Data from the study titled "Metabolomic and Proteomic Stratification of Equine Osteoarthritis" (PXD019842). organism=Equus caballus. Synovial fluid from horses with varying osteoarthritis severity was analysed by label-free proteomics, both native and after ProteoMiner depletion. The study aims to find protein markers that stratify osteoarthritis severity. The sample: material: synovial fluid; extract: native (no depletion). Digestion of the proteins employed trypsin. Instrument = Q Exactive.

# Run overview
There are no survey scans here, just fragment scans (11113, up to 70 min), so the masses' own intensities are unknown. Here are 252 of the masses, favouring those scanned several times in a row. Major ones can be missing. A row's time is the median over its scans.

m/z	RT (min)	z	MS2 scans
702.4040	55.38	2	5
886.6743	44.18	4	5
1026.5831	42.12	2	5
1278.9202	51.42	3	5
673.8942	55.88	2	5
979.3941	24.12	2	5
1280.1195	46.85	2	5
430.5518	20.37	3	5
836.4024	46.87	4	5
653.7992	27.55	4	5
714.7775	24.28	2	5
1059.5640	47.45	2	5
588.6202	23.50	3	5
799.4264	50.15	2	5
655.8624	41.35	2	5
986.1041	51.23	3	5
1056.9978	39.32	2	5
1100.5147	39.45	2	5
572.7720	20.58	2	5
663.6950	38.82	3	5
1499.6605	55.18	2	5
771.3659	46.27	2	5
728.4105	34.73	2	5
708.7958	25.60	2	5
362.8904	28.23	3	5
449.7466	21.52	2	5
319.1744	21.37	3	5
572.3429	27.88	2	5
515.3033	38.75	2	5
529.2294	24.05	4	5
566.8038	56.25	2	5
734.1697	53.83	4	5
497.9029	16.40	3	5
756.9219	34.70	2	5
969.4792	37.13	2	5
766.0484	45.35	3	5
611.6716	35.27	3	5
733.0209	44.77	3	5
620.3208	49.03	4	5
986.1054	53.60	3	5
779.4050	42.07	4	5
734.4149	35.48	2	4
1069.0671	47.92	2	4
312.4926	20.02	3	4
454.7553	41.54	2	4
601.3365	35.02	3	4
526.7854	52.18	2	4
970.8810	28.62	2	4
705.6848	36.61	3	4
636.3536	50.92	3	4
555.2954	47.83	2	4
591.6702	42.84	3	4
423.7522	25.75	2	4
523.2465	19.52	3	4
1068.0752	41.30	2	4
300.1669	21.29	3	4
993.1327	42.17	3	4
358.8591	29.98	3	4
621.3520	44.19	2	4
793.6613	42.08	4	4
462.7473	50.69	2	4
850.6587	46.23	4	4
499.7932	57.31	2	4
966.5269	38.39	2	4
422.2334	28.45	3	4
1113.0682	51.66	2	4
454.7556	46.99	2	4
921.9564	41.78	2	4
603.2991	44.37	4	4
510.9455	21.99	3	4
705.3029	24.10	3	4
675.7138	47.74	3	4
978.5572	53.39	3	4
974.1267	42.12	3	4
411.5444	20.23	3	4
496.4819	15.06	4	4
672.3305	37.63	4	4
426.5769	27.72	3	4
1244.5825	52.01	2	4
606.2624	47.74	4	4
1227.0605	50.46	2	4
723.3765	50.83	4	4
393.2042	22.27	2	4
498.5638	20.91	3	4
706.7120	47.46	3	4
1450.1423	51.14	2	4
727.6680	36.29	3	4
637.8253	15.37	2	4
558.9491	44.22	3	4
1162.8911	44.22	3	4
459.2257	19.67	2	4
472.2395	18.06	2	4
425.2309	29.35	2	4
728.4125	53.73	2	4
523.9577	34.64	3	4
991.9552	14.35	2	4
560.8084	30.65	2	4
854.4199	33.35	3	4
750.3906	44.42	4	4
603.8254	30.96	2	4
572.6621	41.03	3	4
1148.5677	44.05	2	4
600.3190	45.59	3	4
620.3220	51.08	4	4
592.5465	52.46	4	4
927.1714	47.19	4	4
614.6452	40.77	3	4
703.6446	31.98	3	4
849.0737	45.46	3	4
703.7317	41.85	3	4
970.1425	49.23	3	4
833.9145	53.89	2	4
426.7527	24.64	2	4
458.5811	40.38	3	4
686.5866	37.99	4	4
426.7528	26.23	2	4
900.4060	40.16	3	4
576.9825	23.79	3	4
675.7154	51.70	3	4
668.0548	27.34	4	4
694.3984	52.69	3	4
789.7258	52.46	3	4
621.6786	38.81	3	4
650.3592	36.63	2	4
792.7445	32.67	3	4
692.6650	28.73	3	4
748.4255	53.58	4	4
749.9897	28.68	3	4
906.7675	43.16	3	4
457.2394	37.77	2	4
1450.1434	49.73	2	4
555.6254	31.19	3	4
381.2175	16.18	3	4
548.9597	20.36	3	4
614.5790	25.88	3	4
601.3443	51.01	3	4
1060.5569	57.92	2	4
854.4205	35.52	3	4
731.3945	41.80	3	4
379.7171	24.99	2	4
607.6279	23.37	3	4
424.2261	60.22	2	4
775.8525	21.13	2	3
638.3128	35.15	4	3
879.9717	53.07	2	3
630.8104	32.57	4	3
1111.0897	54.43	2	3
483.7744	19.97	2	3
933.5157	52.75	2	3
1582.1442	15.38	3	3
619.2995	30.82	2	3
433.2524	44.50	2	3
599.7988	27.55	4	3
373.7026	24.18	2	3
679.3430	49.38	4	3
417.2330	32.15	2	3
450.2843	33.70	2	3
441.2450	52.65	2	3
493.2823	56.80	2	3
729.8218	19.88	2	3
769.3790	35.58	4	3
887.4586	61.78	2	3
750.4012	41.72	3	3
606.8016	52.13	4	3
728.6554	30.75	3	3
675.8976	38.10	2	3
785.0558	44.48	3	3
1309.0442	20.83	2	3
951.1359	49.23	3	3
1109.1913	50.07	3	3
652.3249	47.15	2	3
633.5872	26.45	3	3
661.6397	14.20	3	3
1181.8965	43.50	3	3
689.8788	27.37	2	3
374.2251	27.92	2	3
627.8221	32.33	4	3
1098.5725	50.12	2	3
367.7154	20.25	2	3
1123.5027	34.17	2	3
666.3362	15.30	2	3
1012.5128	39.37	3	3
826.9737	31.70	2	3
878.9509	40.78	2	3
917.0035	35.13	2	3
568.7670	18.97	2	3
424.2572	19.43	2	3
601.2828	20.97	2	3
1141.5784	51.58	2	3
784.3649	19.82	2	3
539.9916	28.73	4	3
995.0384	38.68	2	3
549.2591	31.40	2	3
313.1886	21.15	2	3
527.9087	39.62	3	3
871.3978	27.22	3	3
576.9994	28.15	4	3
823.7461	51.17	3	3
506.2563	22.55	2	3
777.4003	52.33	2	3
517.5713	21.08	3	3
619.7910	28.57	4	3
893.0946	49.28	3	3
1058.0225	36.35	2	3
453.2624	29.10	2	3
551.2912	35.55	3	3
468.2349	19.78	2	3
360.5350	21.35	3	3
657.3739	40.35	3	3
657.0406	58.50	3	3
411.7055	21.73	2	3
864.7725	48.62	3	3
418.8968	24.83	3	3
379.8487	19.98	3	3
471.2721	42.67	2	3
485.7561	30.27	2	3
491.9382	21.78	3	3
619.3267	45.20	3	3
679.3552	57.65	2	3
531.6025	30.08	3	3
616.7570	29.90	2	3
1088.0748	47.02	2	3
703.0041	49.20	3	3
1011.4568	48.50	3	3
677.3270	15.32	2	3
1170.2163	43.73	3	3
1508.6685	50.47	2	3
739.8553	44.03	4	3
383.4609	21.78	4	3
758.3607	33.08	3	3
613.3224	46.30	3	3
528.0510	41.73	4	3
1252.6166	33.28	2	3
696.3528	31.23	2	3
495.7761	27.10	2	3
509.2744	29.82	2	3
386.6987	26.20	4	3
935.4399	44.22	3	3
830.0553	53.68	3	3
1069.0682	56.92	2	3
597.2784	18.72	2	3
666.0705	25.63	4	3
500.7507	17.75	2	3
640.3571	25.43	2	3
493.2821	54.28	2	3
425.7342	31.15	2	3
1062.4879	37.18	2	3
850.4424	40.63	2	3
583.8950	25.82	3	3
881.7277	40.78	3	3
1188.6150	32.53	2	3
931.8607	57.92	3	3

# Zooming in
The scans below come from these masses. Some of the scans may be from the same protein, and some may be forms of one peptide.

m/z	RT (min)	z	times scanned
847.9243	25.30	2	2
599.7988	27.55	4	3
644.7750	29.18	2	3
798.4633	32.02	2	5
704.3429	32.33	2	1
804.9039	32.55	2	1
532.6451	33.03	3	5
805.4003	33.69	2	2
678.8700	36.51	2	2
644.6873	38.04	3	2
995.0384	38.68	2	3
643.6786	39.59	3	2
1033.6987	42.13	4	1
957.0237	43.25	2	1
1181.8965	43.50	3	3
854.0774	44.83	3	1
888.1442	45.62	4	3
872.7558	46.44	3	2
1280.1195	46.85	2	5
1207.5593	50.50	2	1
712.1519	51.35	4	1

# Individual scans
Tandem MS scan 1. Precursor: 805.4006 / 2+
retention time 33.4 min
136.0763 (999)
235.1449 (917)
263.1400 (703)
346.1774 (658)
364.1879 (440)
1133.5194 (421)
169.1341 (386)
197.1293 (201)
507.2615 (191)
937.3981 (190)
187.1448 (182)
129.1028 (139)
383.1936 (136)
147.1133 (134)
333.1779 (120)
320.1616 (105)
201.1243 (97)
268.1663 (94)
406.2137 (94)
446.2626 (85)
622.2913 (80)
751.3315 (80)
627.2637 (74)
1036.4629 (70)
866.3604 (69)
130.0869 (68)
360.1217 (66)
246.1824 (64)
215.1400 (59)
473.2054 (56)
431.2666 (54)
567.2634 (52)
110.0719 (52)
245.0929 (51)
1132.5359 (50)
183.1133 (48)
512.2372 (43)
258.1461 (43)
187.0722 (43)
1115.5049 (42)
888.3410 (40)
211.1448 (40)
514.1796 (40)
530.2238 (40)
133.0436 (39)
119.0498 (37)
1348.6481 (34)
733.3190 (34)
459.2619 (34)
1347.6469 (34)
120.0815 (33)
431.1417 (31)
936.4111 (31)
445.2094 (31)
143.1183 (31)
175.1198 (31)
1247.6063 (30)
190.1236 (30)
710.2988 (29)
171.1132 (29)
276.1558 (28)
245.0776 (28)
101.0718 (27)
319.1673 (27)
Peak identities:
* 147.11 = y1
* 246.18 = y2
* 406.21 = y3
* 507.26 = y4
* 622.29 = y5
* 751.33 = y6
* 866.36 = y7
* 937.40 = y8
* 1036.46 = y9
* 1133.52 = y10
* 567.26 = y10 2+
* 1347.65 = y12
* 263.14 = b2
* 364.19 = b3
* 129.10 = y1-H2O
* 130.09 = y1-NH3
* 733.32 = y6-H2O
* 1115.50 = y10-H2O
* 346.18 = b3-H2O
* 459.26 = b4-H2O
* 235.14 = a2
* 143.12 = internal VA-CO
* 169.13 = internal PV-CO
* 171.11 = internal VA
* 183.11 = internal VT-H2O
* 187.07 = internal AD
* 187.14 = internal TL-CO
* 197.13 = internal PV
* 201.12 = internal VT
* 211.14 = internal LP
* 215.14 = internal TL
* 245.08 = internal DQ[+0.9840]
* 268.17 = internal PVA
* 383.19 = internal PVAD
* 431.14 = internal ADQ[+0.9840]D
* 512.24 = internal PVADQ[+0.9840]
* 627.26 = internal PVADQ[+0.9840]D
* 133.04 = immonium C(cam)
* 136.08 = immonium Y
* 1348.65 = y12 13C
Putative peptide: YVTLPVADQ[+0.9840]DTC[+57.0215]VK [99%]

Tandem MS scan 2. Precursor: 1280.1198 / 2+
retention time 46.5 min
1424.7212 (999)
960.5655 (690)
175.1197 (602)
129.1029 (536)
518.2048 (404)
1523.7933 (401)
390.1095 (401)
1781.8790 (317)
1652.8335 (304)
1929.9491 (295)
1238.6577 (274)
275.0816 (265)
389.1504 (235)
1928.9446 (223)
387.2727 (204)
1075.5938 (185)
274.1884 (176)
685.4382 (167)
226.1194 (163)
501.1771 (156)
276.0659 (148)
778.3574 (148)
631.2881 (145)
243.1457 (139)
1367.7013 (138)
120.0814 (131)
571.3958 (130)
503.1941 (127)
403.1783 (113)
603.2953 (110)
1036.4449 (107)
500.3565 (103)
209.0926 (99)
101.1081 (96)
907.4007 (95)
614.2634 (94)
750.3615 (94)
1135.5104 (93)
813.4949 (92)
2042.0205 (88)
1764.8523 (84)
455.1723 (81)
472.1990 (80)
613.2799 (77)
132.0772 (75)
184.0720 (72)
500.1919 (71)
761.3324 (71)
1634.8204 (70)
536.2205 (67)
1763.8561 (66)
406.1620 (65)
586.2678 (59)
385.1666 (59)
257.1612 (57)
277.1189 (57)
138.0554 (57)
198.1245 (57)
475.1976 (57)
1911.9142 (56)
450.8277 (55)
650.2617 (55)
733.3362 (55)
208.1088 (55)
Peak identities:
* 175.12 = y1
* 274.19 = y2
* 387.27 = y3
* 500.36 = y4
* 571.40 = y5
* 685.44 = y6
* 813.49 = y7
* 960.57 = y8
* 1075.59 = y9
* 1238.66 = y10
* 1367.70 = y11
* 1424.72 = y12
* 1523.79 = y13
* 1652.83 = y14
* 1781.88 = y15
* 1928.94 = y16
* 2042.02 = y17
* 243.15 = b2
* 403.18 = b3
* 518.20 = b4
* 631.29 = b5
* 778.36 = b6
* 907.40 = b7
* 1036.44 = b8
* 1135.51 = b9
* 257.16 = y2-NH3
* 1634.82 = y14-H2O
* 1763.86 = y15-H2O
* 1764.85 = y15-NH3
* 1911.91 = y16-NH3
* 226.12 = b2-NH3
* 385.17 = b3-H2O
* 500.19 = b4-H2O
* 501.18 = b4-NH3
* 613.28 = b5-H2O
* 614.26 = b5-NH3
* 761.33 = b6-NH3
* 101.11 = a1
* 603.30 = a5
* 750.36 = a6
* 275.08 = internal NC[+57.0215]
* 276.07 = internal C[+57.0215]D
* 277.12 = internal FE
* 389.15 = internal C[+57.0215]DL
* 390.11 = internal NC[+57.0215]D
* 406.16 = internal FEE
* 503.19 = internal NC[+57.0215]DL
* 536.22 = internal C[+57.0215]DLF
* 120.08 = immonium F
* 1929.95 = y16 13C
Putative peptide: KNC[+57.0215]DLFEEVGEYDFQNALIVR [99%]

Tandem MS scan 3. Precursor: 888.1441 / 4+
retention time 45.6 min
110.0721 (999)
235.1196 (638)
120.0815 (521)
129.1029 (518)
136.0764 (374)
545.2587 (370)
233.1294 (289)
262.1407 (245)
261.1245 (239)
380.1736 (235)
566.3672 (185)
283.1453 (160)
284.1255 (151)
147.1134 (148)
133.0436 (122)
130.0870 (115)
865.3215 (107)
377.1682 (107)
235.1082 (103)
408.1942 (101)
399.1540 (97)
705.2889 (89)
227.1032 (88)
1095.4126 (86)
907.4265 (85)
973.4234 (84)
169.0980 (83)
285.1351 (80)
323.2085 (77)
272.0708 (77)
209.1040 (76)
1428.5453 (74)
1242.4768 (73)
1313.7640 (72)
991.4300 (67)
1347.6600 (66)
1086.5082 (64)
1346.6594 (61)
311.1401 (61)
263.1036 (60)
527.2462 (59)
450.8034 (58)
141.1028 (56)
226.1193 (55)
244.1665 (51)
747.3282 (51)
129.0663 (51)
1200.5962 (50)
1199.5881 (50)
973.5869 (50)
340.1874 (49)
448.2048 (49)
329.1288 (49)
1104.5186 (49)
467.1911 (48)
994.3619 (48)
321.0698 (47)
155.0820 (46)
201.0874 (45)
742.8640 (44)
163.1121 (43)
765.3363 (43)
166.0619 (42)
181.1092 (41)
Peak identities:
* 147.11 = y1
* 262.14 = y2
* 377.17 = y3
* 448.20 = y4
* 705.29 = y6
* 865.32 = y7
* 994.36 = y8
* 1095.41 = y9
* 1242.48 = y10
* 1428.55 = y12
* 235.12 = b2
* 765.34 = b6
* 991.43 = b8
* 1104.52 = b9
* 129.10 = y1-H2O
* 130.09 = y1-NH3
* 380.17 = b3-H2O
* 527.25 = b4-H2O
* 747.33 = b6-H2O
* 973.42 = b8-H2O
* 1086.51 = b9-H2O
* 1199.59 = b10-H2O
* 1346.66 = b11-H2O
* 141.10 = internal PA-CO
* 155.08 = internal GP
* 169.10 = internal PA
* 181.11 = internal HA-CO
* 201.09 = internal AE
* 209.10 = internal HA
* 227.10 = internal PE
* 233.13 = internal PY-CO
* 235.11 = internal DF-CO
* 261.12 = internal PY
* 263.10 = internal DF
* 283.15 = internal YF-CO
* 284.13 = internal GPE
* 285.14 = internal FH
* 311.14 = internal YF
* 321.07 = internal C[+57.0215]C[+57.0215]
* 329.13 = internal C[+57.0215]PA
* 340.19 = internal PEL
* 399.15 = internal PADD
* 408.19 = internal PYF
* 467.19 = internal HAEE
* 110.07 = immonium H
* 120.08 = immonium F
* 133.04 = immonium C(cam)
* 136.08 = immonium Y
* 1200.60 = b10-H2O 13C
* 1347.66 = b11-H2O 13C
Putative peptide: HPYFYGPELLFHAEEYKADFTEC[+57.0215]C[+57.0215]PADDK [99%]

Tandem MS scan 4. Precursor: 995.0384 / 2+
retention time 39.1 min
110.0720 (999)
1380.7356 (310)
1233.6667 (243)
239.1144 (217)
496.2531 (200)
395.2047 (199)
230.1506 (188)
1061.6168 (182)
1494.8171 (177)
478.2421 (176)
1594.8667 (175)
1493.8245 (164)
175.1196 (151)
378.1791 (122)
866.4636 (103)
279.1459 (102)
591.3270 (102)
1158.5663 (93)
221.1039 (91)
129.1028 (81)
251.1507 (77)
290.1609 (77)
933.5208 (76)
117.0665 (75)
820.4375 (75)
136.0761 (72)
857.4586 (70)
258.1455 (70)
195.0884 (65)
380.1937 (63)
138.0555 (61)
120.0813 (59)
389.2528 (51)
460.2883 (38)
Peak identities:
* 175.12 = y1
* 389.25 = y3
* 460.29 = y4
* 820.44 = y7
* 933.52 = y8
* 1061.62 = y9
* 1233.67 = y11
* 1380.74 = y12
* 1493.82 = y13
* 1594.87 = y14
* 866.46 = y15 2+
* 258.15 = b2
* 395.20 = b3
* 496.25 = b4
* 857.46 = y15-H2O 2+
* 478.24 = b4-H2O
* 591.33 = b5-H2O
* 117.07 = a1
* 230.15 = a2
* 221.10 = internal HT-H2O
* 239.11 = internal HT
* 251.15 = internal LH
* 110.07 = immonium H
* 120.08 = immonium F
* 1494.82 = y13 13C
Putative peptide: [+57.0215]-SLHTLFGDKLC[+57.0215]TVATLR [75%]

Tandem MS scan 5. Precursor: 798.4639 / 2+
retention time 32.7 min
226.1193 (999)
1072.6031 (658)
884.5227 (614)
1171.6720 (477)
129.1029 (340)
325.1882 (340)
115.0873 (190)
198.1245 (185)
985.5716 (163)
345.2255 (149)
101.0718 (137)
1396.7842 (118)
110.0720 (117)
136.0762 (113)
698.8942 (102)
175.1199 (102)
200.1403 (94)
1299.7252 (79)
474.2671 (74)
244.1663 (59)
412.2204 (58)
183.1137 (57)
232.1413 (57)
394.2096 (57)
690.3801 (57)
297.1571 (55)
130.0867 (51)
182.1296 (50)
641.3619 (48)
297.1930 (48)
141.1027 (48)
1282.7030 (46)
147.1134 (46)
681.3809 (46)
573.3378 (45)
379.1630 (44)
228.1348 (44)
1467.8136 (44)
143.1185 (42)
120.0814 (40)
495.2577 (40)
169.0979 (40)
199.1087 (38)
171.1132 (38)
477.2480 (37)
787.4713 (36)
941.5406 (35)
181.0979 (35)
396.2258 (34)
Peak identities:
* 175.12 = y1
* 232.14 = y2
* 345.23 = y3
* 474.27 = y4
* 573.34 = y5
* 787.47 = y7
* 884.52 = y8
* 985.57 = y9
* 1072.60 = y10
* 1171.67 = y11
* 1299.73 = y12
* 1396.78 = y13
* 698.89 = y13 2+
* 1467.81 = y14
* 200.14 = b2
* 297.19 = b3
* 1282.70 = y12-NH3
* 641.36 = y12-H2O 2+
* 690.38 = y13-NH3 2+
* 182.13 = b2-H2O
* 183.11 = b2-NH3
* 396.23 = b8-H2O 2+
* 141.10 = internal AP-CO
* 143.12 = internal IG-CO
* 169.10 = internal AP
* 171.11 = internal IG
* 181.10 = internal TP-H2O
* 198.12 = internal PQ-CO
* 199.11 = internal TP
* 226.12 = internal PQ
* 228.13 = internal QV
* 297.16 = internal APQ
* 325.19 = internal PQV
* 412.22 = internal PQVS
* 101.07 = immonium Q
Putative peptide: KAPQVSTPTLVEIGR [99%]

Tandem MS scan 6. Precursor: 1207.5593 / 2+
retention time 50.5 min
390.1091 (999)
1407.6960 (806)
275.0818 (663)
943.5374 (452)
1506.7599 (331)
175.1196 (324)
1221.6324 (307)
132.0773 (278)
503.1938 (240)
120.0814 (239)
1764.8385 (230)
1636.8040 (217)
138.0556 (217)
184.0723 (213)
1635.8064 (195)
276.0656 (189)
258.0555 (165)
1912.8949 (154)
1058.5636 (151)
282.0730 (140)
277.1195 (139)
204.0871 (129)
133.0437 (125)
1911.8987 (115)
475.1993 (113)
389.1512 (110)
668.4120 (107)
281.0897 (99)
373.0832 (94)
Peak identities:
* 175.12 = y1
* 668.41 = y6
* 943.54 = y8
* 1058.56 = y9
* 1221.63 = y10
* 1407.70 = y12
* 1506.76 = y13
* 1635.81 = y14
* 1764.84 = y15
* 275.08 = b2
* 390.11 = b3
* 503.19 = b4
* 258.06 = b2-NH3
* 373.08 = b3-NH3
* 475.20 = a4
* 276.07 = internal C[+57.0215]D
* 277.12 = internal FE
* 389.15 = internal C[+57.0215]DL
* 120.08 = immonium F
* 133.04 = immonium C(cam)
* 1636.80 = y14 13C
Putative peptide: NC[+57.0215]DLFEEVGEYDFQN[-17.0265]ALIVR [65%] / NC[+57.0215]DLFEEVGEYDFQ[-17.0265]NALIVR [5%]
Too few site-determining ions to place the modification firmly.

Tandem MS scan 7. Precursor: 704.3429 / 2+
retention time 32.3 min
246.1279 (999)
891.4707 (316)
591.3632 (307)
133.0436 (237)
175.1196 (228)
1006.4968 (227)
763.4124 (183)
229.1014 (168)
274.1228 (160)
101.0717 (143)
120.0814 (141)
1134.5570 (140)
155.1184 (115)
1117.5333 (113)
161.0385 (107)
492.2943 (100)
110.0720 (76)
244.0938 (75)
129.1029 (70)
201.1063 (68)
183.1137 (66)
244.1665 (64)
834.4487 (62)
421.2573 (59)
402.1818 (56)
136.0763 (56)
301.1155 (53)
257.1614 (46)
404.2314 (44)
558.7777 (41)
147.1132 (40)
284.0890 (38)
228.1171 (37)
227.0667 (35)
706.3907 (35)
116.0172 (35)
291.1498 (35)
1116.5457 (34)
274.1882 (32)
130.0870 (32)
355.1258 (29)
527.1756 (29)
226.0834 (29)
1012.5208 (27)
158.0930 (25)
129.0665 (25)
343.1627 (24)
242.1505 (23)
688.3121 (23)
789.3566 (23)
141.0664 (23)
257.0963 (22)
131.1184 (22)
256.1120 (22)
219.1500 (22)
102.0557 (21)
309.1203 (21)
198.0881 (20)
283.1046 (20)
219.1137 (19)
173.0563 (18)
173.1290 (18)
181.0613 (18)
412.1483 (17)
Peak identities:
* 175.12 = y1
* 274.19 = y2
* 421.26 = y3
* 492.29 = y4
* 591.36 = y5
* 706.39 = y6
* 763.41 = y7
* 834.45 = y8
* 891.47 = y9
* 1006.50 = y10
* 1134.56 = y11
* 274.12 = b2
* 402.18 = b3
* 158.09 = y1-NH3
* 257.16 = y2-NH3
* 404.23 = y3-NH3
* 1116.55 = y11-H2O
* 1117.53 = y11-NH3
* 558.78 = y11-H2O 2+
* 256.11 = b2-H2O
* 133.04 = a1
* 246.13 = a2
* 129.07 = internal GA
* 173.06 = internal DG
* 219.11 = internal AF
* 242.15 = internal LQ
* 244.09 = internal QD
* 301.12 = internal QDG
* 343.16 = internal AGDV
* 101.07 = immonium Q
* 120.08 = immonium F
Putative peptide: C[+57.0215]LQDGAGDVAFVR [99%]

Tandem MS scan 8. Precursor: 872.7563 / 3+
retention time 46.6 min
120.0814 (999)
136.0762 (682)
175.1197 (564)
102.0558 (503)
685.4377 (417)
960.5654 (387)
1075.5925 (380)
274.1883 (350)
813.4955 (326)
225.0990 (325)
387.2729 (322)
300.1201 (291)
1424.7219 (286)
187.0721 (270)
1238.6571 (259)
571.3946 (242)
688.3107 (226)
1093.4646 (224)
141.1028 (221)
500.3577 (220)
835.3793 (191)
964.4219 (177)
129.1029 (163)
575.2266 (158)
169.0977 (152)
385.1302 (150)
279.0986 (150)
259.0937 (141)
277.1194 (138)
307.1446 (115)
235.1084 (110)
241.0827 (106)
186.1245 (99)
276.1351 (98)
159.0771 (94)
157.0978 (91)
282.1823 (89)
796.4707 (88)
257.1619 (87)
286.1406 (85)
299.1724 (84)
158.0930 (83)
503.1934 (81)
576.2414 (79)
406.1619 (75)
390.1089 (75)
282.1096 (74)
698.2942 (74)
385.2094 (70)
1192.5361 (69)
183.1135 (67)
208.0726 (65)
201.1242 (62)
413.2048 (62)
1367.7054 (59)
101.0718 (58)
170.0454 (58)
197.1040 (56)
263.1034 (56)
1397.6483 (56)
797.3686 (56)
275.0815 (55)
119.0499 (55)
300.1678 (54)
Compared with scan 2, this peptide measures about 57.02 Da heavier. Recurring here: scan 2's y5, y6, y7, y8, y9, y10, y11 and y12. Shifted by that mass: that scan's b2 to 300.17, b4 to 575.23, b5 to 688.31, b6 to 835.38, b7 to 964.42.
Peak identities:
* 175.12 = y1
* 274.19 = y2
* 387.27 = y3
* 500.36 = y4
* 571.39 = y5
* 685.44 = y6
* 813.50 = y7
* 960.57 = y8
* 1075.59 = y9
* 1238.66 = y10
* 1367.71 = y11
* 1424.72 = y12
* 186.12 = b1
* 300.17 = b2
* 575.23 = b4
* 688.31 = b5
* 835.38 = b6
* 964.42 = b7
* 1093.46 = b8
* 1192.54 = b9
* 158.09 = y1-NH3
* 257.16 = y2-NH3
* 796.47 = y7-NH3
* 129.10 = internal VG-CO
* 157.10 = internal VG
* 159.08 = internal GE-CO
* 187.07 = internal GE
* 235.11 = internal DF-CO
* 241.08 = internal EE-H2O
* 259.09 = internal EE
* 263.10 = internal DF
* 275.08 = internal NC[+57.0215]
* 276.14 = internal FQ
* 277.12 = internal FE
* 279.10 = internal YD
* 286.14 = internal EVG
* 299.17 = internal NAL
* 390.11 = internal NC[+57.0215]D
* 406.16 = internal FEE
* 503.19 = internal NC[+57.0215]DL
* 101.07 = immonium Q
* 102.06 = immonium E
* 120.08 = immonium F
* 136.08 = immonium Y
Putative peptide: [+57.0215]-KNC[+57.0215]DLFEEVGEYDFQNALIVR [80%] / K[+57.0215]NC[+57.0215]DLFEEVGEYDFQNALIVR [5%]
Too few site-determining ions to place the modification firmly.

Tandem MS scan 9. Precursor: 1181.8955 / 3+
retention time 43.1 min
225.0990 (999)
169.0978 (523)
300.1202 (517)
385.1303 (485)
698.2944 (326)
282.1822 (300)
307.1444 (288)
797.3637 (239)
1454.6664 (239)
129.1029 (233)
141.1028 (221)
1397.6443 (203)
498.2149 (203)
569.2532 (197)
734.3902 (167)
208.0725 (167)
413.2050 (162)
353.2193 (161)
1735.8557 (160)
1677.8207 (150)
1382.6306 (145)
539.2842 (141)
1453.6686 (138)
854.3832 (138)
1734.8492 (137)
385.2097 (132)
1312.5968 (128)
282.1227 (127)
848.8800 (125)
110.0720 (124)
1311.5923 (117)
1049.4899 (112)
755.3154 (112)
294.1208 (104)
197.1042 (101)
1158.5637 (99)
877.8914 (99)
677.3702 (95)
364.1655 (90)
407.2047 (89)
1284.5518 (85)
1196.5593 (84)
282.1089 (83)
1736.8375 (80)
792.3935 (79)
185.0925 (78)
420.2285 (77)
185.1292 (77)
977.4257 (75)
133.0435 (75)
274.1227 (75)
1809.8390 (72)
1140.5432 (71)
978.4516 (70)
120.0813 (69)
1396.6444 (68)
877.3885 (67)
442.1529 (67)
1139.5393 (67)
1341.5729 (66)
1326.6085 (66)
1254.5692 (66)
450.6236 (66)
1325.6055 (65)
Peak identities:
* 307.14 = y2
* 420.23 = y3
* 677.37 = y5
* 792.39 = y6
* 978.45 = y7
* 1049.49 = y8
* 1196.56 = y9
* 1311.59 = y10
* 1382.63 = y11
* 1453.67 = y12
* 1734.85 = y15
* 225.10 = b2
* 385.13 = b3
* 498.21 = b4
* 569.25 = b5
* 698.29 = b6
* 797.36 = b7
* 1284.55 = b11
* 1397.64 = b12
* 848.88 = b15 2+
* 1809.84 = b16
* 129.10 = y1-H2O
* 197.10 = a2
* 141.10 = internal PA-CO
* 169.10 = internal PA
* 185.09 = internal PS
* 185.13 = internal IA
* 274.12 = internal C[+57.0215]I
* 282.11 = internal PSD-H2O
* 282.18 = internal LPA
* 300.12 = internal PSD
* 353.22 = internal PALA
* 413.21 = internal DLPS
* 539.28 = internal PALAAD
* 110.07 = immonium H
* 120.08 = immonium F
* 133.04 = immonium C(cam)
* 1312.60 = y10 13C
* 1454.67 = y12 13C
* 1735.86 = y15 13C
Putative peptide: SHC[+57.0215]IAEVKEDDLPSDLPALAADFAE[+57.0215]DKEIC[+57.0215]K [70%] / SHC[+57.0215]IAEVKEDDLPSDLPALAADFAEDK[+57.0215]EIC[+57.0215]K [10%] / SHC[+57.0215]IAEVKEDDLPSDLPALAADFAEDKE[+57.0215]IC[+57.0215]K [5%]
Too few site-determining ions to place the modification firmly.

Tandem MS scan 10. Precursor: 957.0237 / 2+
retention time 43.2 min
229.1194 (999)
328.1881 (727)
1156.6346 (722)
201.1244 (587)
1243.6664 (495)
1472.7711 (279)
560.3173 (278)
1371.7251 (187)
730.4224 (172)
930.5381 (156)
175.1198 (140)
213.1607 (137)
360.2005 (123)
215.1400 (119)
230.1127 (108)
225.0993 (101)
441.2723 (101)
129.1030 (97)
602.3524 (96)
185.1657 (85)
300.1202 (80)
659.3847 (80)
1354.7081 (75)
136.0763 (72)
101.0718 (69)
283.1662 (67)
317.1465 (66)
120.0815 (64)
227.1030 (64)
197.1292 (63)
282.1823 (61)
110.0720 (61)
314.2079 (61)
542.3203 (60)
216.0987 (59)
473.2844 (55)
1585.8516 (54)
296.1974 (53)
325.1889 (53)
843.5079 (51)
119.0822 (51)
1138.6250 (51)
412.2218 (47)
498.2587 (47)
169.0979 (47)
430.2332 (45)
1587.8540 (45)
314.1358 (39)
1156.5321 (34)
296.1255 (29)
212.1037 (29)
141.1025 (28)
Peak identities:
* 175.12 = y1
* 360.20 = y3
* 473.28 = y4
* 560.32 = y5
* 659.38 = y6
* 730.42 = y7
* 843.51 = y8
* 930.54 = y9
* 1156.63 = y11
* 1243.67 = y12
* 1371.73 = y13
* 1472.77 = y14
* 1585.85 = y15
* 229.12 = b2
* 328.19 = b3
* 441.27 = b4
* 542.32 = b5
* 1138.63 = y11-H2O
* 1354.71 = y13-NH3
* 201.12 = a2
* 185.17 = internal IV-CO
* 197.13 = internal LT-H2O
* 212.10 = internal TQ-H2O
* 213.16 = internal IV
* 215.14 = internal LT
* 216.10 = internal QS
* 227.10 = internal PE
* 230.11 = internal TQ
* 296.13 = internal SPE-H2O
* 296.20 = internal VLT-H2O
* 314.14 = internal SPE
* 314.21 = internal VLT
* 317.15 = internal TQS
* 430.23 = internal LTQS
* 498.26 = internal PESLA
* 101.07 = immonium Q
Putative peptide: DIVLTQSPESLAVSLGQR [99%]

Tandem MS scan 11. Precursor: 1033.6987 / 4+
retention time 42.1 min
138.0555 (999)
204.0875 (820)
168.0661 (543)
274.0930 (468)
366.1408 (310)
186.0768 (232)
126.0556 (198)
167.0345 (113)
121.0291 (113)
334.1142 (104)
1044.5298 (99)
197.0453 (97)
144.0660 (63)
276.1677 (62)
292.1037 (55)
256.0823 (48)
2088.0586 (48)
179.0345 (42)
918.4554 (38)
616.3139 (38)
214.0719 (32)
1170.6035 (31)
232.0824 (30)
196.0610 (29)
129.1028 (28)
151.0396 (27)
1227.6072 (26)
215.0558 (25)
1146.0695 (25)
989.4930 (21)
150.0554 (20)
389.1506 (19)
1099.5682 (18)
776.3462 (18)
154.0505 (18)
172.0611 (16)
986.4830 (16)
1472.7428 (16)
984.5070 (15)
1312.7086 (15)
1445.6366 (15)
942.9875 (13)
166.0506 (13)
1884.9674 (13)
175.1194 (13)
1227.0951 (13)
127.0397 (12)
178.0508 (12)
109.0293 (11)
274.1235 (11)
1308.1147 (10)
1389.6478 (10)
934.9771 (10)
Peak identities:
* 175.12 = y1
* 276.17 = y2
* 616.31 = b5
* 776.35 = b6
* 986.48 = b8
* 1099.57 = b9
* 1170.60 = b10
* 138.06 = HexNAc fragment
* 144.07 = HexNAc fragment
* 168.07 = HexNAc-2H2O
* 186.08 = HexNAc-H2O
* 204.09 = HexNAc
* 274.09 = NeuAc-H2O
* 292.10 = NeuAc
* 366.14 = HexHexNAc
* 942.99 = Y0 2+
* 1044.53 = Y1 2+
* 1146.07 = Y2 2+
* 1227.10 = Y3 2+
* 1308.11 = Y4 2+
* 1884.97 = Y0
* 2088.06 = Y1
* 274.12 = internal C[+57.0215]L
* 389.15 = internal C[+57.0215]LD
* 1227.61 = Y3 2+ 13C
Putative peptide: KVC[+57.0215]LDC[+57.0215]PLLAPLN[+2245.7990]DTR as its M+1 isotope [90%]

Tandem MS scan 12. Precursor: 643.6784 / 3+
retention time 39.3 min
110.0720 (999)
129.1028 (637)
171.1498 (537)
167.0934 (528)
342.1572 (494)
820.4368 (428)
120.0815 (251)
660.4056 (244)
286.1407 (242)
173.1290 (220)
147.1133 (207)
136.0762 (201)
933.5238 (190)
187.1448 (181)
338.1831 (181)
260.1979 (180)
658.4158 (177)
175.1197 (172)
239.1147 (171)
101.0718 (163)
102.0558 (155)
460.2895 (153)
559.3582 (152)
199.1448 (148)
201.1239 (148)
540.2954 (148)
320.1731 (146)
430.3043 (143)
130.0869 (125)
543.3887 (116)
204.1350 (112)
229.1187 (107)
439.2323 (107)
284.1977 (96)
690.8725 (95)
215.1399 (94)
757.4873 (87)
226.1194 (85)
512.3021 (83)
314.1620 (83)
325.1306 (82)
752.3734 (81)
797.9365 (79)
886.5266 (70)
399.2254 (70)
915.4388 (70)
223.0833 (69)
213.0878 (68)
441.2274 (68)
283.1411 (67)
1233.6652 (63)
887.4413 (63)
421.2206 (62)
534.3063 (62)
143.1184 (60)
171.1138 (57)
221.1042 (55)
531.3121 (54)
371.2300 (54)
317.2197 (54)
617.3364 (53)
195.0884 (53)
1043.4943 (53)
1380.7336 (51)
Peak identities:
* 147.11 = y1
* 260.20 = y2
* 187.14 = y3 2+
* 430.30 = y4
* 543.39 = y5
* 658.42 = y6
* 757.49 = y7
* 886.53 = y8
* 199.14 = b2
* 540.30 = b4
* 752.37 = b6
* 915.44 = b7
* 1043.49 = b8
* 129.10 = y1-H2O
* 130.09 = y1-NH3
* 171.15 = a2
* 512.30 = a4
* 887.44 = a7
* 284.20 = internal IGL
* 286.14 = internal DIG
* 399.23 = internal DIGL
* 441.23 = internal VFH[+57.0215]
* 101.07 = immonium Q
* 102.06 = immonium E
* 110.07 = immonium H
* 120.08 = immonium F
* 136.08 = immonium Y
Putative peptide: VVFH[+57.0215]PDYQEVDIGLIK [65%] / [+57.0215]-VVFHPDYQEVDIGLIK [5%]
Too few site-determining ions to place the modification firmly.

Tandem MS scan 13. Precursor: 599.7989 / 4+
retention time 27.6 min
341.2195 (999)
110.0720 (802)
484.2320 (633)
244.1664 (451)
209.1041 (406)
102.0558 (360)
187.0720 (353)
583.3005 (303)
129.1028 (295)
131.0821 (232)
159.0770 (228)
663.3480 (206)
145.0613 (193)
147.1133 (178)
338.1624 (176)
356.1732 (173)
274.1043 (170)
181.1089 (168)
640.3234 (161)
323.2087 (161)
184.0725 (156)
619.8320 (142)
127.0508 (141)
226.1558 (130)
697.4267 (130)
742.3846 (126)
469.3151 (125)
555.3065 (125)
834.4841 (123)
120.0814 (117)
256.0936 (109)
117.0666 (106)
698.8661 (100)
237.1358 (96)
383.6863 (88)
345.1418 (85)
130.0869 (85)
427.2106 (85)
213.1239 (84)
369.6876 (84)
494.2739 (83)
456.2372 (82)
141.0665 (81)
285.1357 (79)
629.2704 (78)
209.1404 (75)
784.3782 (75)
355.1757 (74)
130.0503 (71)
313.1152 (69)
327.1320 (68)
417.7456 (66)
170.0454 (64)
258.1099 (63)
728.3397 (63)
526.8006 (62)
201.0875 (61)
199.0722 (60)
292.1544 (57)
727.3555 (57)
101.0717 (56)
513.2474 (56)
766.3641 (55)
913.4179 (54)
Peak identities:
* 147.11 = y1
* 244.17 = y2
* 341.22 = y3
* 469.32 = y4
* 697.43 = y6
* 834.48 = y7
* 417.75 = y7 2+
* 526.80 = y9 2+
* 619.83 = y11 2+
* 663.35 = y12 2+
* 698.87 = y13 2+
* 742.38 = y14 2+
* 209.10 = b2
* 356.17 = b3
* 427.21 = b4
* 484.23 = b5
* 583.30 = b6
* 292.15 = b6 2+
* 640.32 = b7
* 727.36 = b8
* 784.38 = b9
* 913.42 = b10
* 129.10 = y1-H2O
* 130.09 = y1-NH3
* 226.16 = y2-H2O
* 323.21 = y3-H2O
* 338.16 = b3-H2O
* 355.18 = b8-H2O 2+
* 766.36 = b9-H2O
* 383.69 = b9-H2O 2+
* 181.11 = a2
* 456.24 = a5
* 555.31 = a6
* 117.07 = internal GS-CO
* 127.05 = internal GS-H2O
* 131.08 = internal SA-CO
* 141.07 = internal SA-H2O
* 145.06 = internal GS
* 159.08 = internal SA
* 187.07 = internal GE
* 201.09 = internal EA
* 209.14 = internal HV-CO
* 237.14 = internal HV
* 256.09 = internal SGE-H2O
* 258.11 = internal GEA
* 274.10 = internal SGE
* 285.14 = internal FH
* 345.14 = internal GESA
* 494.27 = internal HVEK
* 513.25 = internal FHVE
* 102.06 = immonium E
* 110.07 = immonium H
* 120.08 = immonium F
Putative peptide: HAFAGVGSGESASGEAFHVEKPPK [99%]

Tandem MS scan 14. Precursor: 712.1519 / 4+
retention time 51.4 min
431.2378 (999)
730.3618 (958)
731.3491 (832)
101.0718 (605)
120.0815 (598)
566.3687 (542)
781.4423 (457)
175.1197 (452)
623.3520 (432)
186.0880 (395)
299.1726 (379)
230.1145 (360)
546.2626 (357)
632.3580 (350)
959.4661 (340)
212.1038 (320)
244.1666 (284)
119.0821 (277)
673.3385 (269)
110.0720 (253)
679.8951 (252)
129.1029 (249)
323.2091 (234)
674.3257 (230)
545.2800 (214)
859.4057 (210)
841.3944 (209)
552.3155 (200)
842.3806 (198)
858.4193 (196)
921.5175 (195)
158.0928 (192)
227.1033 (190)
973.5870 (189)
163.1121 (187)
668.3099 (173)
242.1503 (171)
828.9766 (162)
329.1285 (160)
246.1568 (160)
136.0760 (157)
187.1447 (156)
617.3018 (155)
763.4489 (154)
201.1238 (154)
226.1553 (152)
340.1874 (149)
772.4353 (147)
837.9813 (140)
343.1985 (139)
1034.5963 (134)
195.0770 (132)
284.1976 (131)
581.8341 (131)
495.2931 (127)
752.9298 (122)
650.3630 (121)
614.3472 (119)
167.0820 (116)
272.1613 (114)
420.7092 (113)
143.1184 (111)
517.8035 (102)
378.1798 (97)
Peak identities:
* 175.12 = y1
* 246.16 = y2
* 431.24 = y4
* 545.28 = y5
* 673.34 = y7
* 730.36 = y8
* 858.42 = y9
* 959.47 = y10
* 212.10 = b4 2+
* 650.36 = b6
* 763.45 = b7
* 921.52 = b9
* 1034.60 = b10
* 517.80 = b10 2+
* 581.83 = b11 2+
* 632.36 = b12 2+
* 752.93 = b14 2+
* 781.44 = b15 2+
* 837.98 = b16 2+
* 158.09 = y1-NH3
* 841.39 = y9-NH3
* 623.35 = b12-H2O 2+
* 679.90 = b13-H2O 2+
* 772.44 = b15-H2O 2+
* 828.98 = b16-H2O 2+
* 201.12 = a2
* 186.09 = internal QG
* 230.11 = internal QT
* 242.15 = internal LQ
* 272.16 = internal LSA
* 284.20 = internal GLL
* 299.17 = internal IQG
* 343.20 = internal LQT
* 101.07 = immonium Q
* 110.07 = immonium H
Putative peptide: LDGHKVLSALQTIQGLLVTQGGANGQAR [99%]

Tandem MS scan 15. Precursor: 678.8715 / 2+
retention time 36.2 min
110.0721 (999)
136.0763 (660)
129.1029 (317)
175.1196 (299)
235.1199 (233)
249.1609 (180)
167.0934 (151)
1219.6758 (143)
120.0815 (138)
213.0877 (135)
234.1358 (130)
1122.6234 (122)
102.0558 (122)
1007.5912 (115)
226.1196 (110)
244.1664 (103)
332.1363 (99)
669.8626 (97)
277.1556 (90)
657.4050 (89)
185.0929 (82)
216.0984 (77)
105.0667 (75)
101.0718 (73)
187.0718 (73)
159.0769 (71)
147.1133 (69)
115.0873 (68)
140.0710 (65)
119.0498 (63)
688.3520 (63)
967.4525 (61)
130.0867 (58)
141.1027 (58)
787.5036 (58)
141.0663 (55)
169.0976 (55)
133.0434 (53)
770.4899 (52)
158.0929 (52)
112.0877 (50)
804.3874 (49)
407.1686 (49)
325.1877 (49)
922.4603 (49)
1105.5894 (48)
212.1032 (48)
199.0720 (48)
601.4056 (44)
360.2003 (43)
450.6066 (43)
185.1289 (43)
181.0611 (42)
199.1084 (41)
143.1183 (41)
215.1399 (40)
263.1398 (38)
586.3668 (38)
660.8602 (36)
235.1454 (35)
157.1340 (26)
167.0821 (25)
Peak identities:
* 175.12 = y1
* 601.41 = y5
* 787.50 = y7
* 1122.62 = y9
* 1219.68 = y10
* 235.12 = b2
* 407.17 = b3
* 158.09 = y1-NH3
* 1105.59 = y9-NH3
* 669.86 = p-H2O 2+
* 110.07 = immonium H
* 112.09 = immonium R-NH3
* 136.08 = immonium Y
Putative peptide: HPD[+57.0215]YSVSLLLR [50%]

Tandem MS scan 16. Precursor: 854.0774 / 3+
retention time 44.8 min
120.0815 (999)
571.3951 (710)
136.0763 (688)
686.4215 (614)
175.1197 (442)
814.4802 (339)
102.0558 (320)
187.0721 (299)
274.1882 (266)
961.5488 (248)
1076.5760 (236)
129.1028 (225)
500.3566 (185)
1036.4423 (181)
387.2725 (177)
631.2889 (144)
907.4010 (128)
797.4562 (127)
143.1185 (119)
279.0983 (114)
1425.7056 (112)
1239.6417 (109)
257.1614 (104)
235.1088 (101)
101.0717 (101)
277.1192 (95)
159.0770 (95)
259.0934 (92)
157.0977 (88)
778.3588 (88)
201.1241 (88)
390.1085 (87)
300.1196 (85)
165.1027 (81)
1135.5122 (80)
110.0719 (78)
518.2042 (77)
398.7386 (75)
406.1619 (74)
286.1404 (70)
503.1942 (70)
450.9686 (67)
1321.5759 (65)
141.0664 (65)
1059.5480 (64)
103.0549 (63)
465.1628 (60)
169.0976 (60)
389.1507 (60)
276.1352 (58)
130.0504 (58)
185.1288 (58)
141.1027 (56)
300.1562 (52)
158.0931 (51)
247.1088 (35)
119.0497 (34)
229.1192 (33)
Compared with scan 2, this peptide measures about 0.99 Da heavier. Recurring here: scan 2's b7, b8, b9, y1, y2, y3, y4 and y5. Moved by the same mass: that scan's y6 to 686.42, y7 to 814.48, y8 to 961.55, y9 to 1076.58, y10 to 1239.64.
Peak identities:
* 175.12 = y1
* 274.19 = y2
* 387.27 = y3
* 500.36 = y4
* 571.40 = y5
* 686.42 = y6
* 814.48 = y7
* 961.55 = y8
* 1076.58 = y9
* 1239.64 = y10
* 1425.71 = y12
* 518.20 = b4
* 631.29 = b5
* 778.36 = b6
* 907.40 = b7
* 1036.44 = b8
* 1135.51 = b9
* 1321.58 = b11
* 158.09 = y1-NH3
* 257.16 = y2-NH3
* 797.46 = y7-NH3
* 1059.55 = y9-NH3
* 129.10 = internal VG-CO
* 157.10 = internal VG
* 159.08 = internal GE-CO
* 185.13 = internal AL
* 187.07 = internal GE
* 201.12 = internal DL-CO
* 229.12 = internal DL
* 259.09 = internal EE
* 276.14 = internal FQ
* 277.12 = internal FE
* 279.10 = internal YD
* 286.14 = internal EVG
* 300.16 = internal N[+0.9840]AL
* 389.15 = internal C[+57.0215]DL
* 390.11 = internal NC[+57.0215]D
* 406.16 = internal FEE
* 465.16 = internal GEYD
* 503.19 = internal NC[+57.0215]DL
* 101.07 = immonium Q
* 102.06 = immonium E
* 120.08 = immonium F
* 136.08 = immonium Y
Putative peptide: KNC[+57.0215]DLFEEVGEYDFQN[+0.9840]ALIVR [99%]

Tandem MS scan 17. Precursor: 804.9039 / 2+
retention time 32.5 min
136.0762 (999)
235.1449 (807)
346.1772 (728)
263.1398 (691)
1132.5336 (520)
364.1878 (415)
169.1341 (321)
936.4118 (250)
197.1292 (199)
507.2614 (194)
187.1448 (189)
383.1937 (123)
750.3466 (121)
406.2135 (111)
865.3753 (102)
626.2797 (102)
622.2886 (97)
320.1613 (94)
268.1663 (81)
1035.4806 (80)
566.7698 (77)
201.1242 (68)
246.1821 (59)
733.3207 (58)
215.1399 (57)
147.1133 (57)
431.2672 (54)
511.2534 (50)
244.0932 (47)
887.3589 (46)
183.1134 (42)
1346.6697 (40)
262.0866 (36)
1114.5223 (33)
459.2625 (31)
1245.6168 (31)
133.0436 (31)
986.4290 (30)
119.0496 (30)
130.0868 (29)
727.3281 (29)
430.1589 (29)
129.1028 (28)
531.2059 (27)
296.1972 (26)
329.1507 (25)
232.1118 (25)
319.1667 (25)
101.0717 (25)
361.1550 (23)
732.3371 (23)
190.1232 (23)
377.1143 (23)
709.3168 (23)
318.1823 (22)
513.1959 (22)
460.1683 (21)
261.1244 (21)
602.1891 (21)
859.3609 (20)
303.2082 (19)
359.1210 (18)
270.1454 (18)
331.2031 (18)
Against scan 1, this peptide measures about 0.99 Da lighter. The peaks in common include scan 1's b2, b3, y1, y2, y3, y4 and y5. Moved by the same mass: that scan's y6 to 750.35, y7 to 865.38, y8 to 936.41, y9 to 1035.48, y10 to 1132.53.
Peak identities:
* 147.11 = y1
* 246.18 = y2
* 406.21 = y3
* 507.26 = y4
* 622.29 = y5
* 750.35 = y6
* 865.38 = y7
* 936.41 = y8
* 1035.48 = y9
* 1132.53 = y10
* 566.77 = y10 2+
* 1245.62 = y11
* 1346.67 = y12
* 263.14 = b2
* 364.19 = b3
* 129.10 = y1-H2O
* 130.09 = y1-NH3
* 732.34 = y6-H2O
* 733.32 = y6-NH3
* 1114.52 = y10-H2O
* 346.18 = b3-H2O
* 459.26 = b4-H2O
* 235.14 = a2
* 169.13 = internal PV-CO
* 183.11 = internal VT-H2O
* 187.14 = internal TL-CO
* 197.13 = internal PV
* 201.12 = internal VT
* 215.14 = internal TL
* 244.09 = internal DQ
* 262.09 = internal TC[+57.0215]
* 268.17 = internal PVA
* 359.12 = internal DQD
* 361.16 = internal TC[+57.0215]V
* 377.11 = internal DTC[+57.0215]
* 383.19 = internal PVAD
* 430.16 = internal ADQD
* 460.17 = internal DQDT
* 511.25 = internal PVADQ
* 626.28 = internal PVADQD
* 101.07 = immonium Q
* 133.04 = immonium C(cam)
* 136.08 = immonium Y
Putative peptide: YVTLPVADQDTC[+57.0215]VK [99%]

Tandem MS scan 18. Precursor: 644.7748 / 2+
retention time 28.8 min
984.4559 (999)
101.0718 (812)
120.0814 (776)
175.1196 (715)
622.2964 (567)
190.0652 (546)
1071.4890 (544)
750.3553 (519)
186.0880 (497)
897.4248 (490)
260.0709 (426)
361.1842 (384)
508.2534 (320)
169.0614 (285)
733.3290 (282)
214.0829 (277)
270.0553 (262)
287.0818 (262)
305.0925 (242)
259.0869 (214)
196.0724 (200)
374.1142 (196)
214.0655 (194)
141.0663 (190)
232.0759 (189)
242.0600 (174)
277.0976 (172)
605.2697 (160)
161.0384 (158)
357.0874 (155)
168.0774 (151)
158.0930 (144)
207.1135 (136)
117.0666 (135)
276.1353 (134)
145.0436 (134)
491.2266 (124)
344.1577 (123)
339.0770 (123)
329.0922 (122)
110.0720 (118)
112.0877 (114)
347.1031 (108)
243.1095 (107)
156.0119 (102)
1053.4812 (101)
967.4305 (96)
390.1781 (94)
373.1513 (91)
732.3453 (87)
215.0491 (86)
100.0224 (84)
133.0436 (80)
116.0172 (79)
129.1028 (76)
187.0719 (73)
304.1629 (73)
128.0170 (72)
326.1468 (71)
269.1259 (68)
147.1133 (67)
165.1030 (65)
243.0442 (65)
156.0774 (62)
Peak identities:
* 175.12 = y1
* 304.16 = y2
* 361.18 = y3
* 508.25 = y4
* 622.30 = y5
* 750.36 = y6
* 897.42 = y7
* 984.46 = y8
* 1071.49 = y9
* 305.09 = b2
* 158.09 = y1-NH3
* 344.16 = y3-NH3
* 491.23 = y4-NH3
* 605.27 = y5-NH3
* 732.35 = y6-H2O
* 733.33 = y6-NH3
* 967.43 = y8-NH3
* 1053.48 = y9-H2O
* 287.08 = b2-H2O
* 374.11 = b3-H2O
* 190.07 = a1
* 277.10 = a2
* 169.06 = internal GE-H2O
* 187.07 = internal GE
* 243.11 = internal QN
* 276.14 = internal FQ
* 390.18 = internal FQN
* 101.07 = immonium Q
* 112.09 = immonium R-NH3
* 120.08 = immonium F
* 133.04 = immonium C(cam)
Putative peptide: [+57.0215]-C[+57.0215]SSFQNFGER [75%]

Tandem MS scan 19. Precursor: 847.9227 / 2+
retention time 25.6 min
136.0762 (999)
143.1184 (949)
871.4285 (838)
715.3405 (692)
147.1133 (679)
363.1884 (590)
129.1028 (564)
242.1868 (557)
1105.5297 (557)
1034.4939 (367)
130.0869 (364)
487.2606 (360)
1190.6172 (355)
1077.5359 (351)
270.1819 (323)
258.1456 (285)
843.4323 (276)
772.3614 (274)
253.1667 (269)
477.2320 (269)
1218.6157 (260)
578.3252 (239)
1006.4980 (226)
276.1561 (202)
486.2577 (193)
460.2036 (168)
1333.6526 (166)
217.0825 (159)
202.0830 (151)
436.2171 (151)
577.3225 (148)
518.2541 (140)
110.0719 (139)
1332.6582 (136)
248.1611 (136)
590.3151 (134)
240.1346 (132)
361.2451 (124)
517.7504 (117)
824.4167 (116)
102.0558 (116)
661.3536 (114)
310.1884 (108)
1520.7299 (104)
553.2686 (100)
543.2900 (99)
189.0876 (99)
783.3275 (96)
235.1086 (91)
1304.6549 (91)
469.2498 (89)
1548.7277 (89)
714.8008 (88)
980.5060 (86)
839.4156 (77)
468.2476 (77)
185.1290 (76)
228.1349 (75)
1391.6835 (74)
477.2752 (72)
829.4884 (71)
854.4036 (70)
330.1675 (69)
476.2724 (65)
Peak identities:
* 147.11 = y1
* 276.16 = y2
* 363.19 = y3
* 477.23 = y4
* 590.32 = y5
* 661.35 = y6
* 824.42 = y7
* 980.51 = y9
* 543.29 = b4
* 715.34 = b6
* 772.36 = b7
* 871.43 = b8
* 436.22 = b8 2+
* 1034.49 = b9
* 517.75 = b9 2+
* 1105.53 = b10
* 553.27 = b10 2+
* 1218.62 = b11
* 1332.66 = b12
* 1548.73 = b14
* 129.10 = y1-H2O
* 130.09 = y1-NH3
* 258.15 = y2-H2O
* 460.20 = y4-NH3
* 253.17 = b2-NH3
* 854.40 = b8-NH3
* 843.43 = a8
* 1006.50 = a9
* 1077.54 = a10
* 1190.62 = a11
* 1304.65 = a12
* 1520.73 = a14
* 839.42 = p-NH3 2+
* 185.13 = internal AL
* 189.09 = internal SE-CO
* 202.08 = internal NS
* 217.08 = internal SE
* 228.13 = internal LN
* 235.11 = internal YA
* 102.06 = immonium E
* 136.08 = immonium Y
* 518.25 = b9 2+ 13C
* 1333.65 = b12 13C
Putative peptide: LRSE[+57.0215]GDGVYALNSEK [30%] / [+57.0215]-LRSEGDGVYALNSEK [25%] / LRSEGD[+57.0215]GVYALNSEK [15%]
Too few site-determining ions to place the modification firmly.

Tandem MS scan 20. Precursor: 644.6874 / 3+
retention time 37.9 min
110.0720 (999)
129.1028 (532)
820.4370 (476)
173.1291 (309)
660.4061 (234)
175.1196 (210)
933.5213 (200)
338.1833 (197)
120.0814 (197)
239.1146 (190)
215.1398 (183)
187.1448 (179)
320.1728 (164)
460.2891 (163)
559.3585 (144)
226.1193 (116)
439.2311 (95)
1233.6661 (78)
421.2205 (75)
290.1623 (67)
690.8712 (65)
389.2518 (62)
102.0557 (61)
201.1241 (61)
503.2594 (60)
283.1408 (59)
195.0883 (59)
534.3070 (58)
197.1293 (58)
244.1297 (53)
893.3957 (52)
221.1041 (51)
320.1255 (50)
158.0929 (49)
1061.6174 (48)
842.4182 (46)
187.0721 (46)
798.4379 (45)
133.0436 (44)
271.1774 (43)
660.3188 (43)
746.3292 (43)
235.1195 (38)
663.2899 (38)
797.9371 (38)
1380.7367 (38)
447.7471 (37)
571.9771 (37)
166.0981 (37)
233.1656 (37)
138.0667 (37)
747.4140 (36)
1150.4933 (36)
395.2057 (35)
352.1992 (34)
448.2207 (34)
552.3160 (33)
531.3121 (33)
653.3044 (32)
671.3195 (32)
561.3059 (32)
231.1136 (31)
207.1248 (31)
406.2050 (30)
Peak identities:
* 175.12 = y1
* 389.25 = y3
* 460.29 = y4
* 559.36 = y5
* 660.41 = y6
* 820.44 = y7
* 933.52 = y8
* 1061.62 = y9
* 531.31 = y9 2+
* 1233.67 = y11
* 1380.74 = y12
* 690.87 = y12 2+
* 747.41 = y13 2+
* 797.94 = y14 2+
* 201.12 = b2
* 338.18 = b3
* 439.23 = b4
* 552.32 = b5
* 158.09 = y1-NH3
* 271.18 = y2-NH3
* 320.17 = b3-H2O
* 421.22 = b4-H2O
* 534.31 = b5-H2O
* 173.13 = a2
* 187.14 = internal TL-CO
* 197.13 = internal TL-H2O
* 215.14 = internal TL
* 221.10 = internal HT-H2O
* 239.11 = internal HT
* 244.13 = internal DK
* 320.13 = internal FGD
* 352.20 = internal LHT
* 448.22 = internal FGDK
* 110.07 = immonium H
* 120.08 = immonium F
* 133.04 = immonium C(cam)
* 798.44 = y14 2+ 13C
Putative peptide: SLHTLFGDKLC[+57.0215]TVATLR [99%]

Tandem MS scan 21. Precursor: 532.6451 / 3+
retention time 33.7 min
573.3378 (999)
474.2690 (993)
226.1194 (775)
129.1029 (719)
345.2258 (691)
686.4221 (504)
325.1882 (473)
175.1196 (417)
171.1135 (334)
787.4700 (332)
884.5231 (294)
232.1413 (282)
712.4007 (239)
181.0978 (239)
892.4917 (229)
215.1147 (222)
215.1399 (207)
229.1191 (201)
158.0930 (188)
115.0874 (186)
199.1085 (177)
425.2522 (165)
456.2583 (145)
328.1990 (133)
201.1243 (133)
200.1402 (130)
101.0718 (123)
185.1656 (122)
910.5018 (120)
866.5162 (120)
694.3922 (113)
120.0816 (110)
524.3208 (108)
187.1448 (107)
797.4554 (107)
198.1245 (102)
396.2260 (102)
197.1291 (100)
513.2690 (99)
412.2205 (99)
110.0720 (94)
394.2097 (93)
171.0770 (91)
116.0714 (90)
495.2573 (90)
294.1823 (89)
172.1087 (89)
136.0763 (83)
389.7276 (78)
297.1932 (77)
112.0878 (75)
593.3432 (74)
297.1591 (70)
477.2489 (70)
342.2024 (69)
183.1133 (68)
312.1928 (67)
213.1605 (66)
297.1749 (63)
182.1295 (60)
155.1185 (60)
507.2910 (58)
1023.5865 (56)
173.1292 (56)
The same neutral mass as scan 5, in a different charge state. The peaks in common include that scan's b3, y1, y2, y3, y4, y5, y7 and y8.
Peak identities:
* 175.12 = y1
* 232.14 = y2
* 345.23 = y3
* 474.27 = y4
* 573.34 = y5
* 686.42 = y6
* 787.47 = y7
* 884.52 = y8
* 200.14 = b2
* 297.19 = b3
* 425.25 = b4
* 524.32 = b5
* 712.40 = b7
* 910.50 = b9
* 1023.59 = b10
* 158.09 = y1-NH3
* 215.11 = y2-NH3
* 328.20 = y3-NH3
* 456.26 = y4-H2O
* 866.52 = y8-H2O
* 182.13 = b2-H2O
* 183.11 = b2-NH3
* 507.29 = b5-NH3
* 593.34 = b6-H2O
* 297.17 = b6-H2O 2+
* 694.39 = b7-H2O
* 396.23 = b8-H2O 2+
* 892.49 = b9-H2O
* 171.11 = internal IG
* 181.10 = internal TP-H2O
* 185.17 = internal LV-CO
* 187.14 = internal TL-CO
* 197.13 = internal TL-H2O
* 198.12 = internal PQ-CO
* 199.11 = internal TP
* 201.12 = internal VE-CO
* 213.16 = internal LV
* 215.14 = internal TL
* 226.12 = internal PQ
* 229.12 = internal VE
* 294.18 = internal PTL-H2O
* 297.16 = internal APQ
* 312.19 = internal PTL
* 325.19 = internal PQV
* 342.20 = internal LVE
* 412.22 = internal PQVS
* 513.27 = internal PQVST
* 101.07 = immonium Q
* 112.09 = immonium R-NH3
Putative peptide: KAPQVSTPTLVEIGR [99%]

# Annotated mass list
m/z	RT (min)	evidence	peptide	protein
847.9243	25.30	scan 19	LRSE[+57.0215]GDGVYALNSEK (only a guess)	Haptoglobin (F6XWM5), if the peptide is right
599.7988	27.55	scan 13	HAFAGVGSGESASGEAFHVEKPPK	AHSG
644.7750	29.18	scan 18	[+57.0215]-C[+57.0215]SSFQNFGER (uncertain)	ALB, if the peptide is right
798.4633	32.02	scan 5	KAPQVSTPTLVEIGR	ALB
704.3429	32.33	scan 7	C[+57.0215]LQDGAGDVAFVR	Transferrin (F6PKE1)
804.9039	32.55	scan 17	YVTLPVADQDTC[+57.0215]VK	Haptoglobin (F6XWM5)
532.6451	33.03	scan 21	KAPQVSTPTLVEIGR	ALB
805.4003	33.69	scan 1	YVTLPVADQ[+0.9840]DTC[+57.0215]VK	Haptoglobin (F6XWM5)
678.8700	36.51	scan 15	HPD[+57.0215]YSVSLLLR (uncertain)	ALB, if the peptide is right
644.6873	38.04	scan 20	SLHTLFGDKLC[+57.0215]TVATLR	ALB
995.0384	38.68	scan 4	[+57.0215]-SLHTLFGDKLC[+57.0215]TVATLR (uncertain)	ALB, if the peptide is right
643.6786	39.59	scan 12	VVFH[+57.0215]PDYQEVDIGLIK (uncertain)	Haptoglobin (F6XWM5), if the peptide is right
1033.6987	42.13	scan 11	KVC[+57.0215]LDC[+57.0215]PLLAPLN[+2245.7990]DTR as its M+1 isotope	AHSG
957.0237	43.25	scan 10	DIVLTQSPESLAVSLGQR	Ig-like domain-containing protein (A0A9L0R052)
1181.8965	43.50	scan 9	SHC[+57.0215]IAEVKEDDLPSDLPALAADFAE[+57.0215]DKEIC[+57.0215]K (site uncertain)	ALB
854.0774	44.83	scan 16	KNC[+57.0215]DLFEEVGEYDFQN[+0.9840]ALIVR	ALB
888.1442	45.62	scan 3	HPYFYGPELLFHAEEYKADFTEC[+57.0215]C[+57.0215]PADDK	ALB
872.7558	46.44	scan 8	[+57.0215]-KNC[+57.0215]DLFEEVGEYDFQNALIVR (site uncertain)	ALB
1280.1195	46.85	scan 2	KNC[+57.0215]DLFEEVGEYDFQNALIVR	ALB
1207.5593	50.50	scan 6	NC[+57.0215]DLFEEVGEYDFQN[-17.0265]ALIVR (uncertain)	ALB, if the peptide is right
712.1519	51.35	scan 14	LDGHKVLSALQTIQGLLVTQGGANGQAR	AGT

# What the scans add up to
- Scans 2, 3, 5, 8, 9, 16, 20 and 21: 5 peptides of Albumin (ALB, P35747). These scans cover residues 89-105, 169-197, 310-340, 413-433 and 437-451 of its 607 residues. Scans 4, 6, 15 and 18 may belong here too.
- Scans 11 and 13: 2 peptides of Alpha-2-HS-glycoprotein (AHSG, A0A5F5Q0V8). These scans cover residues 143-158 and 314-337 of its 363 residues.